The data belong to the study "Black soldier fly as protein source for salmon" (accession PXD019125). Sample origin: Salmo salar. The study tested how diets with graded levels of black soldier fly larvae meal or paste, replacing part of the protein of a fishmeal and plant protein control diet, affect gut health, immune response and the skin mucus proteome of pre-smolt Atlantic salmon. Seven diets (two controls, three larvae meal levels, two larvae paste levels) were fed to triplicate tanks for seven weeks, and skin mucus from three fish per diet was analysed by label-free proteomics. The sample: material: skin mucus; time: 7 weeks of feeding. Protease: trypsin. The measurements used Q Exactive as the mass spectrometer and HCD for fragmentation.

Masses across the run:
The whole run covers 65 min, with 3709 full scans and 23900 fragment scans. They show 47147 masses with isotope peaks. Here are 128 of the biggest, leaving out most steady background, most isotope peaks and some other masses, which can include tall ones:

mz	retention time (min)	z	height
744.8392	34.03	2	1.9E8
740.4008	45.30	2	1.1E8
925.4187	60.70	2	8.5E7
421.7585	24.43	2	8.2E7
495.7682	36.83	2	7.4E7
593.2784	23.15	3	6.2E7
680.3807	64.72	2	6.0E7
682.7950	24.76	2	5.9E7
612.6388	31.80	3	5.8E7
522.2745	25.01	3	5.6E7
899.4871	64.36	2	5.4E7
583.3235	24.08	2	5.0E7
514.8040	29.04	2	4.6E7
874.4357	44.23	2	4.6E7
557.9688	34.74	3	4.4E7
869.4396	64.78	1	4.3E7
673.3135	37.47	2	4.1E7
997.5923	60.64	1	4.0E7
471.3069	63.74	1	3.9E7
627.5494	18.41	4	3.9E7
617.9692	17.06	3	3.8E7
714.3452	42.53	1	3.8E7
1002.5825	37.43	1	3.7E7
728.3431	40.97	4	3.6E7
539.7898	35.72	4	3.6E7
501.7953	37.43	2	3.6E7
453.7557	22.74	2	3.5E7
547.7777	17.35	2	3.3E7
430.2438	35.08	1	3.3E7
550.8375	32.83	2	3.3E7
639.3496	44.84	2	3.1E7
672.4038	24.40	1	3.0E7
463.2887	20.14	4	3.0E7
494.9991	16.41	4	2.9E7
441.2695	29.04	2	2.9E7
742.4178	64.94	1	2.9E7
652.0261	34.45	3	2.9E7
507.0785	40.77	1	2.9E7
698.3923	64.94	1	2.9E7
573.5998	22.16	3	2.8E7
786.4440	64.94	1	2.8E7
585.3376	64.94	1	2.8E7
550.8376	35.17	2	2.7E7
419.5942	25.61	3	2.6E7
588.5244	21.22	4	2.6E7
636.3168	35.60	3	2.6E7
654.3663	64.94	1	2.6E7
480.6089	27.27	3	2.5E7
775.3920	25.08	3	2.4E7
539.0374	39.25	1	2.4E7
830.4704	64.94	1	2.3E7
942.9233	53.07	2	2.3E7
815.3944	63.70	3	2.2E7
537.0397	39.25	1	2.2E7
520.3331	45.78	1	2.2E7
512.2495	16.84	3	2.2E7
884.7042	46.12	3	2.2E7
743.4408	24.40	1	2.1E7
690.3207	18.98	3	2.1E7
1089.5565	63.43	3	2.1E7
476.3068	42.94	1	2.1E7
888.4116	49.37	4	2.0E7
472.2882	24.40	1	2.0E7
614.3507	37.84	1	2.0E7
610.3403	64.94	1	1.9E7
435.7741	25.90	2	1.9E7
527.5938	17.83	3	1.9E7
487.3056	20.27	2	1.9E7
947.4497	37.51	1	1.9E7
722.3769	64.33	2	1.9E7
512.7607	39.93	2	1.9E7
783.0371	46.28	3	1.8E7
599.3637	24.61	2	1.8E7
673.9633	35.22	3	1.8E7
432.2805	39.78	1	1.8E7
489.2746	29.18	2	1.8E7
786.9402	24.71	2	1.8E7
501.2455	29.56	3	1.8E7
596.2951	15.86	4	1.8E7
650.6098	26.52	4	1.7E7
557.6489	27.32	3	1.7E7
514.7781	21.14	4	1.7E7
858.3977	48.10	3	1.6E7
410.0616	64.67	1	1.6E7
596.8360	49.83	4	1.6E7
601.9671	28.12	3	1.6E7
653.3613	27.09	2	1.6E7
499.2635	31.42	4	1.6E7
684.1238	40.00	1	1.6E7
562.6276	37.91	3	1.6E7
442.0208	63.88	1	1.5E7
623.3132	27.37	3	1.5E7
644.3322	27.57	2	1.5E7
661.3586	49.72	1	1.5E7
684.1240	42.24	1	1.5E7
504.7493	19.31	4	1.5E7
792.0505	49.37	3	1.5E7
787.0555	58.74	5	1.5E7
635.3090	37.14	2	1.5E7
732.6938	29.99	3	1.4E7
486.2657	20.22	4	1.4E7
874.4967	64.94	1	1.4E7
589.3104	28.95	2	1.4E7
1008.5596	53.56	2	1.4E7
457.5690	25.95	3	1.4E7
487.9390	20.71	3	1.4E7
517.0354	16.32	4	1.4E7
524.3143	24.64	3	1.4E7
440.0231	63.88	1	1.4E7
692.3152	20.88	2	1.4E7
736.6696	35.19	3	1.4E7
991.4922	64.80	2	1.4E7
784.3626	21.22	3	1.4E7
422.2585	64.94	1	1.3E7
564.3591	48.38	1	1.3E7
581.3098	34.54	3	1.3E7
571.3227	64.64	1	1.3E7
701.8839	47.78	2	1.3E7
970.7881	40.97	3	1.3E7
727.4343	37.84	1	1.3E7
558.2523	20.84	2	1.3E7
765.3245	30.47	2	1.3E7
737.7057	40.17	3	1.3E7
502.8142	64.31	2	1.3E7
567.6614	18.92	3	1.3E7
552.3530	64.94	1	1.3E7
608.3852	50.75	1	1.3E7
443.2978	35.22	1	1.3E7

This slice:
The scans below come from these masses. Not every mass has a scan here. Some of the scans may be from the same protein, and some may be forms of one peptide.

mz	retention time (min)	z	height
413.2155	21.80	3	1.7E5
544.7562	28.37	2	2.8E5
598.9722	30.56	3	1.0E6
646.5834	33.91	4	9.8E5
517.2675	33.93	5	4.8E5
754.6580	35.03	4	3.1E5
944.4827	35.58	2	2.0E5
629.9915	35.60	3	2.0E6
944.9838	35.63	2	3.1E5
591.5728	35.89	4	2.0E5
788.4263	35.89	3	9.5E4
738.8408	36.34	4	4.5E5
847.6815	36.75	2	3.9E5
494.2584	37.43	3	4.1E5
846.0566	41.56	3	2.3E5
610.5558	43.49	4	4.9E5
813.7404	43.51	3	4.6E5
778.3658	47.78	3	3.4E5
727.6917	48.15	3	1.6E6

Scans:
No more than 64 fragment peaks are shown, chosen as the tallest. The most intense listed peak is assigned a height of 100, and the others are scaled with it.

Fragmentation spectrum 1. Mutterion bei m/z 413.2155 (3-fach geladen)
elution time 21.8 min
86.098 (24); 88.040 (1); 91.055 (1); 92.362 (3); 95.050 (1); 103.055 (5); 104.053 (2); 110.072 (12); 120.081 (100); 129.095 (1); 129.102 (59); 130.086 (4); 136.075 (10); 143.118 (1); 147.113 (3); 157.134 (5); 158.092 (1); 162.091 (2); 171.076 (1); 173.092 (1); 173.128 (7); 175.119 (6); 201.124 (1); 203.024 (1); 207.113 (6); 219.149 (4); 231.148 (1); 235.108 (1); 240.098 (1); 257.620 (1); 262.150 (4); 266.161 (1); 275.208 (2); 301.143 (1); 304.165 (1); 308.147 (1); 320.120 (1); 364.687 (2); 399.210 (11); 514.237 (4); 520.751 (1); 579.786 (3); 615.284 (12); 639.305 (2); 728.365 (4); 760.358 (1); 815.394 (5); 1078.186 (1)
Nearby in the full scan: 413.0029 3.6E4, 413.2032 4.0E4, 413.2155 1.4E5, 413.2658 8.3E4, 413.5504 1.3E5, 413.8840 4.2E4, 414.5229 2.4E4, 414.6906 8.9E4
Fragment matches:
175.119,y1 +R
262.150,y2 +S
399.210,y3 +H
514.237,y4 +D
257.620,y4^2
615.284,y5 +T
308.147,y5^2
728.365,y6 +I
364.687,y6^2
815.394,y7 +S
158.092,y1-NH3
173.128,internal SI-CO
201.124,internal SI
207.113,internal FS-CO
235.108,internal FS
86.098,immonium L/I
88.040,immonium D
110.072,immonium H
120.081,immonium F
Suggested sequence: FKFSITDHSR
Match probability: 99%
Also possible: none

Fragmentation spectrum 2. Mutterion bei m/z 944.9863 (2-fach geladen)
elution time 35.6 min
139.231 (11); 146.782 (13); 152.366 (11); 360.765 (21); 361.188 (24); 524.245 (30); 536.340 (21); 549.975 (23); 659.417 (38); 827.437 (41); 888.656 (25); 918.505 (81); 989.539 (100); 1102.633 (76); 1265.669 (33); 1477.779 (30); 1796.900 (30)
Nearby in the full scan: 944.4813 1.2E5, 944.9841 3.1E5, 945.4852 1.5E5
Fragment matches:
659.417,y6
918.505,y9 +SGD
989.539,y10 +A
1102.633,y11 +I
1265.669,y12 +Y
827.437,y16^2
Suggested sequence: YAPSGFYIASGDVSGKIR with an M+1 precursor
Match probability: 90%
Also possible: none

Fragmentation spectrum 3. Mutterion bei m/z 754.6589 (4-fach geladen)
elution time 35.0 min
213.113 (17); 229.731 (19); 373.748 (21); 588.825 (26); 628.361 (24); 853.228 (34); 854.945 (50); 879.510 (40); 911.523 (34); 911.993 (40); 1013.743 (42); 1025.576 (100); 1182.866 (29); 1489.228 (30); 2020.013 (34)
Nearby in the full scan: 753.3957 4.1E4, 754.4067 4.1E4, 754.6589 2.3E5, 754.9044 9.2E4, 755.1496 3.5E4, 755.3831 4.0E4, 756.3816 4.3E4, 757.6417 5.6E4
Fragment matches:
879.510,y8
854.945,y15^2
911.523,b8
1025.576,b9 +N
628.361,y6-NH3
588.825,b11-NH3^2
Suggested sequence: SVIIRNIDNPAIADIYTEHPHQVTVAK with an M+1 precursor
Match probability: 60%
Also possible: none

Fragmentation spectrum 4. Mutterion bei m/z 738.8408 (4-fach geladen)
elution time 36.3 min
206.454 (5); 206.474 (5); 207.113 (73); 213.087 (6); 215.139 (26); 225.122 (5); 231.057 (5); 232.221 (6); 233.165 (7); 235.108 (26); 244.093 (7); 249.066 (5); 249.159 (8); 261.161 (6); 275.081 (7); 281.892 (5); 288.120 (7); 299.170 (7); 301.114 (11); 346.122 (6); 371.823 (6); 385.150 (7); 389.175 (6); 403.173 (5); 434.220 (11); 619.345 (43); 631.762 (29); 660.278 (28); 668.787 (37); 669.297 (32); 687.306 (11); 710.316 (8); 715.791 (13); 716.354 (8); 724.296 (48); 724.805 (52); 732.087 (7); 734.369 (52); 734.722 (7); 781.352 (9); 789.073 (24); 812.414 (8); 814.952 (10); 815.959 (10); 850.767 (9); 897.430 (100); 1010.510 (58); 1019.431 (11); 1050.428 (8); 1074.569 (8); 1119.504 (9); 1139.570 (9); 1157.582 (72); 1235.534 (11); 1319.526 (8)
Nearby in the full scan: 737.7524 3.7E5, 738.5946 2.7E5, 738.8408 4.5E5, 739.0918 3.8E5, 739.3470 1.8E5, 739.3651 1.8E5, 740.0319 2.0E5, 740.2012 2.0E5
Fragment matches:
434.220,y4
619.345,y6 +GK
734.369,y7 +D
897.430,y8 +Y
1010.510,y9 +L
1157.582,y10 +F
235.108,b2 +FS
716.354,y7-H2O
1139.570,y10-H2O
812.414,y15-H2O^2
207.113,a2
213.087,internal PD
233.165,internal IF-CO
244.093,internal GAD
261.161,internal IF
288.120,internal TGE
299.170,internal GQI
301.114,internal DGQ
Suggested sequence: FSPDGN(+0.98)RFC(+57.02)TAGADGQIFLYDGKTGEK
Match probability: 70%
Also possible: FSPDGNRFC(+57.02)TAGADGQ(+0.98)IFLYDGKTGEK 15%

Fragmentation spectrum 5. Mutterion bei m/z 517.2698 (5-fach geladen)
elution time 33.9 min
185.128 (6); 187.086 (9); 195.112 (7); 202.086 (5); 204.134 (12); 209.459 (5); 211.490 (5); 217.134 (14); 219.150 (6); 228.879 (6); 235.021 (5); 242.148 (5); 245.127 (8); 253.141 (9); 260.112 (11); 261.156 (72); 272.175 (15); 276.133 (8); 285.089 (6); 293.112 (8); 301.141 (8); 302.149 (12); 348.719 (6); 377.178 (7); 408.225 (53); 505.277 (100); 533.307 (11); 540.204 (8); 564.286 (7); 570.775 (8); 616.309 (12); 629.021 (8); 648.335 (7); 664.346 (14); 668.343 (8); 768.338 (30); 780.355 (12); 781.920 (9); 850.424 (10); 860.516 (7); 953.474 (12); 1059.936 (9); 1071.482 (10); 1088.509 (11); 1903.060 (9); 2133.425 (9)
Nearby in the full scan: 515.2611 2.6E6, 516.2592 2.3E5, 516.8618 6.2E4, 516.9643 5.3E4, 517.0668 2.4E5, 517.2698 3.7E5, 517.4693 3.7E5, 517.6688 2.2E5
Fragment matches:
204.134,y2 +GK
261.156,y3 +G
408.225,y4 +F
505.277,y5 +P
253.141,y5^2
1088.509,y9
616.309,y6-NH3
1071.482,y9-NH3
272.175,a2
217.134,internal PF-CO
245.127,internal PF
293.112,internal YE
302.149,internal PFG
Suggested sequence: IWDTTQKEHLLKYEYQPFGGK with an M+1 precursor
Match probability: 90%
Also possible: none

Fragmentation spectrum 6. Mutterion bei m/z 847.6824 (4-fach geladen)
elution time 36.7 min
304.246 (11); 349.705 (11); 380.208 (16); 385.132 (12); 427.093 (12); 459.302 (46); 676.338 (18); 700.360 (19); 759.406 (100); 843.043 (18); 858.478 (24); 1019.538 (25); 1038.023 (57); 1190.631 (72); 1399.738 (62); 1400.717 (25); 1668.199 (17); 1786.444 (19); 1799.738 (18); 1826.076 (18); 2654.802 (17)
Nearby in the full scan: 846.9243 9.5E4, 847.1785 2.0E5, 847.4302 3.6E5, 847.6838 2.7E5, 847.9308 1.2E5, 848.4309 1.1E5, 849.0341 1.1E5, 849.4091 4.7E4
Fragment matches:
459.302,y4
759.406,y8
380.208,y8^2
858.478,y9 +V
1399.738,y16
700.360,y16^2
1038.023,y23^2
1019.538,b9
Suggested sequence: KVFTLDSLDYEPEAGAIHPGGSTAAVGGADGKVR with an M+2 precursor
Match probability: 60%
Also possible: none

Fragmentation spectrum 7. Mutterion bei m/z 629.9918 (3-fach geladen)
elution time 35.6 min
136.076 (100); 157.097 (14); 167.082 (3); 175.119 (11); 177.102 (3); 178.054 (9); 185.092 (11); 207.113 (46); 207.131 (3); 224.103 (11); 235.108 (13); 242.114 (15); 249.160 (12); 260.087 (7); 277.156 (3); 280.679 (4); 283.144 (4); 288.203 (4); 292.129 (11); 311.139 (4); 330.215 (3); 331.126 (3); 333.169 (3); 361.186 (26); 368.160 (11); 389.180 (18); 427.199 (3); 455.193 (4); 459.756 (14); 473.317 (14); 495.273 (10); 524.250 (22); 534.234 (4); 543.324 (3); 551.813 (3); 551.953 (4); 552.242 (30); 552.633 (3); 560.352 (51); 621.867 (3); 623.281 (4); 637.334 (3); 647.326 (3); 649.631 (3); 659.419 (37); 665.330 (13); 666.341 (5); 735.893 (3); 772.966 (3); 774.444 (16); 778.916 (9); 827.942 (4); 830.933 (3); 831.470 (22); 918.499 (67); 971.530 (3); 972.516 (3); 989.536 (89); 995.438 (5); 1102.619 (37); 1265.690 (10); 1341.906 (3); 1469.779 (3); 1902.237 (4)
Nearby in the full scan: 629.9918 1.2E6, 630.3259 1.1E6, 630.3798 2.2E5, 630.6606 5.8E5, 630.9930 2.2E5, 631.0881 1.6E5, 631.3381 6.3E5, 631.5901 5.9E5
Fragment matches:
175.119,y1 +R
288.203,y2 +I
473.317,y4 +GK
560.352,y5 +S
280.679,y5^2
659.419,y6 +V
330.215,y6^2
774.444,y7 +D
831.470,y8 +G
918.499,y9 +S
459.756,y9^2
989.536,y10 +A
495.273,y10^2
1102.619,y11 +I
551.813,y11^2
1265.690,y12 +Y
1469.779,y14 +GF
778.916,y15^2 +S
235.108,b2 +YA
623.281,b6
543.324,y5-NH3
971.530,y10-H2O
972.516,y10-NH3
207.113,a2
157.097,internal PS-CO
167.082,internal PS-H2O
185.092,internal PS
224.103,internal PSG-H2O
242.114,internal PSG
249.160,internal YI-CO
260.087,internal SGD
277.156,internal YI
283.144,internal FY-CO
292.129,internal SGF
311.139,internal FY
331.126,internal ASGD
368.160,internal GFY
389.180,internal PSGF
455.193,internal SGFY
552.242,internal PSGFY
665.330,internal PSGFYI
136.076,immonium Y
Suggested sequence: YAPSGFYIASGDVSGKIR
Match probability: 99%
Also possible: none

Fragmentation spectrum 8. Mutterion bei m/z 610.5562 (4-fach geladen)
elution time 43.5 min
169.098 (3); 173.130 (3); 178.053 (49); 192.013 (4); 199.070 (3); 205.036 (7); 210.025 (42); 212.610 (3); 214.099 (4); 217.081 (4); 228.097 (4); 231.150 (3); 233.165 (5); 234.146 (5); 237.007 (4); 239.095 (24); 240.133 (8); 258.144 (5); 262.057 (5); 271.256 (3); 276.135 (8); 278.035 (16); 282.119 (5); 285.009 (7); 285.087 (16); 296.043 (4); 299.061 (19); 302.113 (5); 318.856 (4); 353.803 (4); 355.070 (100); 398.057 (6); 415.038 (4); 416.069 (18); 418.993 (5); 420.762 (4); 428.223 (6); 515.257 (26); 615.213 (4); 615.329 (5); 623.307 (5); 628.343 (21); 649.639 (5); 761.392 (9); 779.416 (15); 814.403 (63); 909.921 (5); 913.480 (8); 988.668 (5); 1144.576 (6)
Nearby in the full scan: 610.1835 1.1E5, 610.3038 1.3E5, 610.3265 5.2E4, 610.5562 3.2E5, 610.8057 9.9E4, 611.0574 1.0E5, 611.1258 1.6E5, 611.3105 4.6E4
Fragment matches:
234.146,y2 +SK
428.223,y4 +GH
515.257,y5 +S
628.343,y6 +I
814.403,y8 +GE
913.480,y9 +V
1144.576,y12 +GSS
623.307,y13^2 +T
258.144,b2 +EK
779.416,b7
240.133,b2-H2O
761.392,b7-H2O
276.135,internal FGA
282.119,internal SGH
Suggested sequence: EKFGAVFLWDTGSSVGEISGHSK with an M+1 precursor
Match probability: 90%
Also possible: none

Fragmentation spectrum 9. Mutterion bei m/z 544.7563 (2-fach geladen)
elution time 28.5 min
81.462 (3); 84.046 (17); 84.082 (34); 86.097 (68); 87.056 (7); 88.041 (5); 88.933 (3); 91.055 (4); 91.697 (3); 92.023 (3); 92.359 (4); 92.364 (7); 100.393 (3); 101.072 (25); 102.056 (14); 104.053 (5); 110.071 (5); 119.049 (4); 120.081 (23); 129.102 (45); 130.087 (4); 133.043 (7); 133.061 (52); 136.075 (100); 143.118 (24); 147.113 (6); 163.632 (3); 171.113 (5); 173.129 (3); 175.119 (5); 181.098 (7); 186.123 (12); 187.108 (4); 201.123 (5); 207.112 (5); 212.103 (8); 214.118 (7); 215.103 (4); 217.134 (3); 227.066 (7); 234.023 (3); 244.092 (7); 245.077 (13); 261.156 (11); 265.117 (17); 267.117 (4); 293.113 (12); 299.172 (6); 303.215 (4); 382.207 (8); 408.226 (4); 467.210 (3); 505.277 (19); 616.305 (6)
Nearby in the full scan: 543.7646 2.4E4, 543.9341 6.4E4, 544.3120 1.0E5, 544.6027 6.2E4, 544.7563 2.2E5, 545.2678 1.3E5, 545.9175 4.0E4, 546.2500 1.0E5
Fragment matches:
147.113,y1 +K
261.156,y3 +GG
408.226,y4 +F
505.277,y5 +P
293.113,b2 +YE
129.102,y1-H2O
130.087,y1-NH3
186.123,y2-H2O
187.108,y2-NH3
616.305,y6-NH3
265.117,a2
84.046,immonium E-H2O
84.082,immonium K-NH3
101.072,immonium Q
102.056,immonium E
120.081,immonium F
136.075,immonium Y
Suggested sequence: YEYQPFGGK
Match probability: 99%
Also possible: none

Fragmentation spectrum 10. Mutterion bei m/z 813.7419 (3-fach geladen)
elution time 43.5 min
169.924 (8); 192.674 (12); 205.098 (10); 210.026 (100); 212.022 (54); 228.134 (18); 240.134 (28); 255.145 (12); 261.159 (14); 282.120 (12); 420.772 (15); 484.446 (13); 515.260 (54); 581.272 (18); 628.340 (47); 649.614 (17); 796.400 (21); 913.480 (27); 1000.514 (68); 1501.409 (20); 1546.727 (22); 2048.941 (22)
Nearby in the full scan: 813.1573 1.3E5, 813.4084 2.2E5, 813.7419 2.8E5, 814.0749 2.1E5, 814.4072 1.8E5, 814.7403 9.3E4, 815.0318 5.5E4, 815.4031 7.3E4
Fragment matches:
515.260,y5
628.340,y6 +I
913.480,y9 +VGE
1000.514,y10 +S
1546.727,y15
796.400,y8-H2O
240.134,b2-H2O
205.098,internal FG
228.134,internal GAV
261.159,internal FL
282.120,internal SGH
Suggested sequence: EKFGAVFLWDTGSSVGEISGHSK with an M+1 precursor
Match probability: 60%
Also possible: none

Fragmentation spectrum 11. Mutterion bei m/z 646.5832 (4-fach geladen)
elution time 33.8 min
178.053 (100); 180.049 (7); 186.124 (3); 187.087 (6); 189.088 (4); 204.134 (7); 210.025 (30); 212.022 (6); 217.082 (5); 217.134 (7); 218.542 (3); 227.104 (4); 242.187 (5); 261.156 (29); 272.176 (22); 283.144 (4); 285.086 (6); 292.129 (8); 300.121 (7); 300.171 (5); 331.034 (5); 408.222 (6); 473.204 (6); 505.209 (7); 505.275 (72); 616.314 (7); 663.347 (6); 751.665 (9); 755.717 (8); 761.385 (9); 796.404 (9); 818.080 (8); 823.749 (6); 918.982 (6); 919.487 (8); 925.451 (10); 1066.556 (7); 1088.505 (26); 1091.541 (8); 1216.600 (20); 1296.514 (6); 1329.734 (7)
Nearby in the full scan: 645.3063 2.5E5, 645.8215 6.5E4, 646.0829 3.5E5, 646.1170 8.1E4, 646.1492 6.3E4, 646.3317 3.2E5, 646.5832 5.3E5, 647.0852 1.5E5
Fragment matches:
204.134,y2 +GK
261.156,y3 +G
408.222,y4 +F
505.275,y5 +P
796.404,y7 +YQ
925.451,y8 +E
1088.505,y9 +Y
1216.600,y10 +K
918.982,y15^2
761.385,y19^3
300.171,b2 +IW
186.124,y2-H2O
616.314,y6-NH3
272.176,a2
189.088,internal DT-CO
217.082,internal DT
242.187,internal LK
292.129,internal YQ
919.487,y15^2 iso1
Suggested sequence: IWDTTQKEHLLKYEYQPFGGK with an M+2 precursor
Match probability: 98%
Also possible: none

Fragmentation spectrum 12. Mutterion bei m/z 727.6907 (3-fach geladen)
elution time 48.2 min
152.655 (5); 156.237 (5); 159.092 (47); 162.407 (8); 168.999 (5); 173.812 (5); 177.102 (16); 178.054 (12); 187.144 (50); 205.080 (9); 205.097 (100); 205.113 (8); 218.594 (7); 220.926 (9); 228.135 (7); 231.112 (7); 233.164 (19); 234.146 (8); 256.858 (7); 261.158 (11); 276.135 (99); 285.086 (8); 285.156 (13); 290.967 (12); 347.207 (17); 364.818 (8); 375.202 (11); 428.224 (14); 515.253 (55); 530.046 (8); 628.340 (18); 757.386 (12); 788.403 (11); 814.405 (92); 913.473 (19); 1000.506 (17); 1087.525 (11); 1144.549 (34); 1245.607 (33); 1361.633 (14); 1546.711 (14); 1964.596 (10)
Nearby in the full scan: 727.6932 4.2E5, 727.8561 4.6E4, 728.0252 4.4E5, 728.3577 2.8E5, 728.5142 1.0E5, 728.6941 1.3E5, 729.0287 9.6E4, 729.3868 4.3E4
Fragment matches:
234.146,y2 +SK
428.224,y4 +GH
515.253,y5 +S
628.340,y6 +I
757.386,y7 +E
814.405,y8 +G
913.473,y9 +V
1000.506,y10 +S
1144.549,y12 +GS
1245.607,y13 +T
1546.711,y15 +WD
205.097,b2 +FG
276.135,b3 +A
375.202,b4 +V
177.102,a2
347.207,a4
228.135,internal GAV
233.164,internal FL-CO
261.158,internal FL
159.092,immonium W
Suggested sequence: FGAVFLWDTGSSVGEISGHSK
Match probability: 99%
Also possible: none

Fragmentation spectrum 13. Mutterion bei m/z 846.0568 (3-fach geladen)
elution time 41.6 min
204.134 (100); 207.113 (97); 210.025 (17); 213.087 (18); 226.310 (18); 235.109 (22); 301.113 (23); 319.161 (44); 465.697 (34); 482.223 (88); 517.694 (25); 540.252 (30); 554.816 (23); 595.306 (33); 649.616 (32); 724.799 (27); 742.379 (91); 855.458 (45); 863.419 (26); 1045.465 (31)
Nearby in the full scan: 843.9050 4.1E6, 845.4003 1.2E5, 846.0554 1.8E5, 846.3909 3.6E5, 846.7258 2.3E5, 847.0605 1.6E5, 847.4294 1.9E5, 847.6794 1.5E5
Fragment matches:
204.134,y2 +GK
319.161,y3 +D
482.223,y4 +Y
595.306,y5 +L
742.379,y6 +F
855.458,y7 +I
235.109,b2 +FS
207.113,a2
213.087,internal PD
301.113,internal DGQ
540.252,internal PDGNR
Suggested sequence: FSPDGNRFC(+57.02)TAGADGQIFLYDGK
Match probability: 90%
Also possible: none

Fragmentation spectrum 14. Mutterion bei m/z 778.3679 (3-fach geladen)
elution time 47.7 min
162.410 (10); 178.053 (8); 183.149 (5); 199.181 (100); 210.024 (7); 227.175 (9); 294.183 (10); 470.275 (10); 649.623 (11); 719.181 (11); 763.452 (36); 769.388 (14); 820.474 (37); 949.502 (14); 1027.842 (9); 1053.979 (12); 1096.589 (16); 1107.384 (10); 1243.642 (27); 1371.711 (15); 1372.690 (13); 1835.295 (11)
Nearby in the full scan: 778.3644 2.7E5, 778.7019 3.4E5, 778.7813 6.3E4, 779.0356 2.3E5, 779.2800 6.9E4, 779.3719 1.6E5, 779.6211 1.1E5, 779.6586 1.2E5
Fragment matches:
294.183,y2 +FK
763.452,y6
820.474,y7 +G
949.502,y8 +E
1096.589,y9 +F
1243.642,y10 +F
1371.711,y12 +GA
1053.979,y19^2
227.175,b2 +LI
199.181,a2
470.275,internal PPFK
Suggested sequence: LISGSDDNC(+57.02)GAFFEGPPFKFK
Match probability: 90%
Also possible: none

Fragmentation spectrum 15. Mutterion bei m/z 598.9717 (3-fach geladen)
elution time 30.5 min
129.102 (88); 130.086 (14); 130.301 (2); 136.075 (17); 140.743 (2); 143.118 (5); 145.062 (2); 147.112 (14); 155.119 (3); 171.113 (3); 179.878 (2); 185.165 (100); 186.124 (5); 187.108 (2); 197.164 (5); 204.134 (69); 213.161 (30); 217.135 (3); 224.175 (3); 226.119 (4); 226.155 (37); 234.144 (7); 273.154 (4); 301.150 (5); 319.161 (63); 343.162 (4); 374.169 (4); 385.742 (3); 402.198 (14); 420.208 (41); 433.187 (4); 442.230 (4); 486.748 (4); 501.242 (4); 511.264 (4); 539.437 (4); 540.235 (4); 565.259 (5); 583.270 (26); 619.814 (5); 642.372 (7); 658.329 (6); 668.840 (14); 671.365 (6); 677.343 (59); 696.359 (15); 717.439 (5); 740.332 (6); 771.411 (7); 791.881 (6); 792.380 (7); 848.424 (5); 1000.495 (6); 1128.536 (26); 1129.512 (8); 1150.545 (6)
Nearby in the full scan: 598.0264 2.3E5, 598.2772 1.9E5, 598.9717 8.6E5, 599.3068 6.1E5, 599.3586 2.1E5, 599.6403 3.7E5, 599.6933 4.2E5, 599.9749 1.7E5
Fragment matches:
147.112,y1 +K
204.134,y2 +G
319.161,y3 +N(+0.98)
420.208,y4 +T
583.270,y5 +Y
696.359,y6 +L
1128.536,y10
677.343,y12^2 +PK
791.881,y15^2 +GGD
848.424,y16^2 +L
213.161,b2 +VL
442.230,b5 +GGD
129.102,y1-H2O
130.086,y1-NH3
186.124,y2-H2O
187.108,y2-NH3
301.150,y3-H2O
402.198,y4-H2O
565.259,y5-H2O
619.814,y11-H2O^2
668.840,y12-NH3^2
185.165,a2
143.118,internal LG-CO
171.113,internal LG
226.155,internal PK
343.162,internal LGGD
511.264,internal PKGNN
658.329,internal PKGNNF
136.075,immonium Y
792.380,y15^2 iso1
Suggested sequence: VLGGDPKGNNFLYTN(+0.98)GK
Match probability: 99%
Also possible: none

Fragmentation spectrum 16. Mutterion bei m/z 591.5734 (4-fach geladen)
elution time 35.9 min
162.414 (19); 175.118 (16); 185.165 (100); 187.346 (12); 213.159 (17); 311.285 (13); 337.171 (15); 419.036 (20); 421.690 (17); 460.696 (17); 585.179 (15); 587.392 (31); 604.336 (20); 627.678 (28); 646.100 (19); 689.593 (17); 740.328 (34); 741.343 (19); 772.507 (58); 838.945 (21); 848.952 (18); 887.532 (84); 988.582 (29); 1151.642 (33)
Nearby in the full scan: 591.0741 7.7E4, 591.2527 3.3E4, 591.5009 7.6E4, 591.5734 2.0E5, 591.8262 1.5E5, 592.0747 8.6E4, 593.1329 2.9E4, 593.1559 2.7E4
Compared with scan 15, the neutral mass is about 568.37 Da heavier. Shared peaks include that scan's b2. Shifted by that mass: scan 15's y2 to 772.507 (y7 here), y3 to 887.532 (y8 here), y4 to 988.582 (y9 here), y5 to 1151.642 (y10 here).
Fragment matches:
175.118,y1 +R
587.392,y5
772.507,y7 +GK
887.532,y8 +N(+0.98)
988.582,y9 +T
1151.642,y10 +Y
848.952,y15^2
213.159,b2 +VL
185.165,a2
Suggested sequence: VLGGDPKGNNFLYTN(+0.98)GKSVIIR
Match probability: 90%
Also possible: none

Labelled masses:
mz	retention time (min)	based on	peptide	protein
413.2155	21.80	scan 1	FKFSITDHSR	WDR1
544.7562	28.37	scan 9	YEYQPFGGK	WDR1
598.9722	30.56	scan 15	VLGGDPKGNNFLYTN(+0.98)GK	WDR1
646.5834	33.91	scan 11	IWDTTQKEHLLKYEYQPFGGK with an M+2 precursor	WDR1
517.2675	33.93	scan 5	IWDTTQKEHLLKYEYQPFGGK with an M+1 precursor	WDR1
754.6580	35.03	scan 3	SVIIRNIDNPAIADIYTEHPHQVTVAK with an M+1 precursor (uncertain)	WDR1 (or a close relative), if the peptide is right
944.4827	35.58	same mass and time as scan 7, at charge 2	YAPSGFYIASGDVSGKIR	WDR1
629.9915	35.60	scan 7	YAPSGFYIASGDVSGKIR	WDR1
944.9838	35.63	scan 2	YAPSGFYIASGDVSGKIR with an M+1 precursor	WDR1
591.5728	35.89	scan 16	VLGGDPKGNNFLYTN(+0.98)GKSVIIR	WDR1
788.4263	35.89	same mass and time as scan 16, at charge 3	VLGGDPKGNNFLYTN(+0.98)GKSVIIR	WDR1
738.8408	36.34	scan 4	FSPDGN(+0.98)RFC(+57.02)TAGADGQIFLYDGKTGEK (uncertain)	WDR1
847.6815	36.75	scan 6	KVFTLDSLDYEPEAGAIHPGGSTAAVGGADGKVR with an M+2 precursor (uncertain)	WDR1, if the peptide is right
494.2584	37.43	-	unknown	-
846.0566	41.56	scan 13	FSPDGNRFC(+57.02)TAGADGQIFLYDGK	WDR1
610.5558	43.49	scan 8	EKFGAVFLWDTGSSVGEISGHSK with an M+1 precursor	WDR1
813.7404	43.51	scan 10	EKFGAVFLWDTGSSVGEISGHSK with an M+1 precursor (uncertain)	WDR1, if the peptide is right
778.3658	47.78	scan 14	LISGSDDNC(+57.02)GAFFEGPPFKFK	WDR1
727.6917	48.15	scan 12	FGAVFLWDTGSSVGEISGHSK	WDR1

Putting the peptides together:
- Scans 1, 2, 4, 5, 7, 8, 9, 11, 12, 13, 14, 15 and 16: 11 peptides of WD repeat-containing protein 1 (WDR1, B5X1Z0). These scans cover residues 22-43, 66-104, 125-147, 162-190 and 197-223 of its 606 residues. Scans 3, 6 and 10 may belong here too.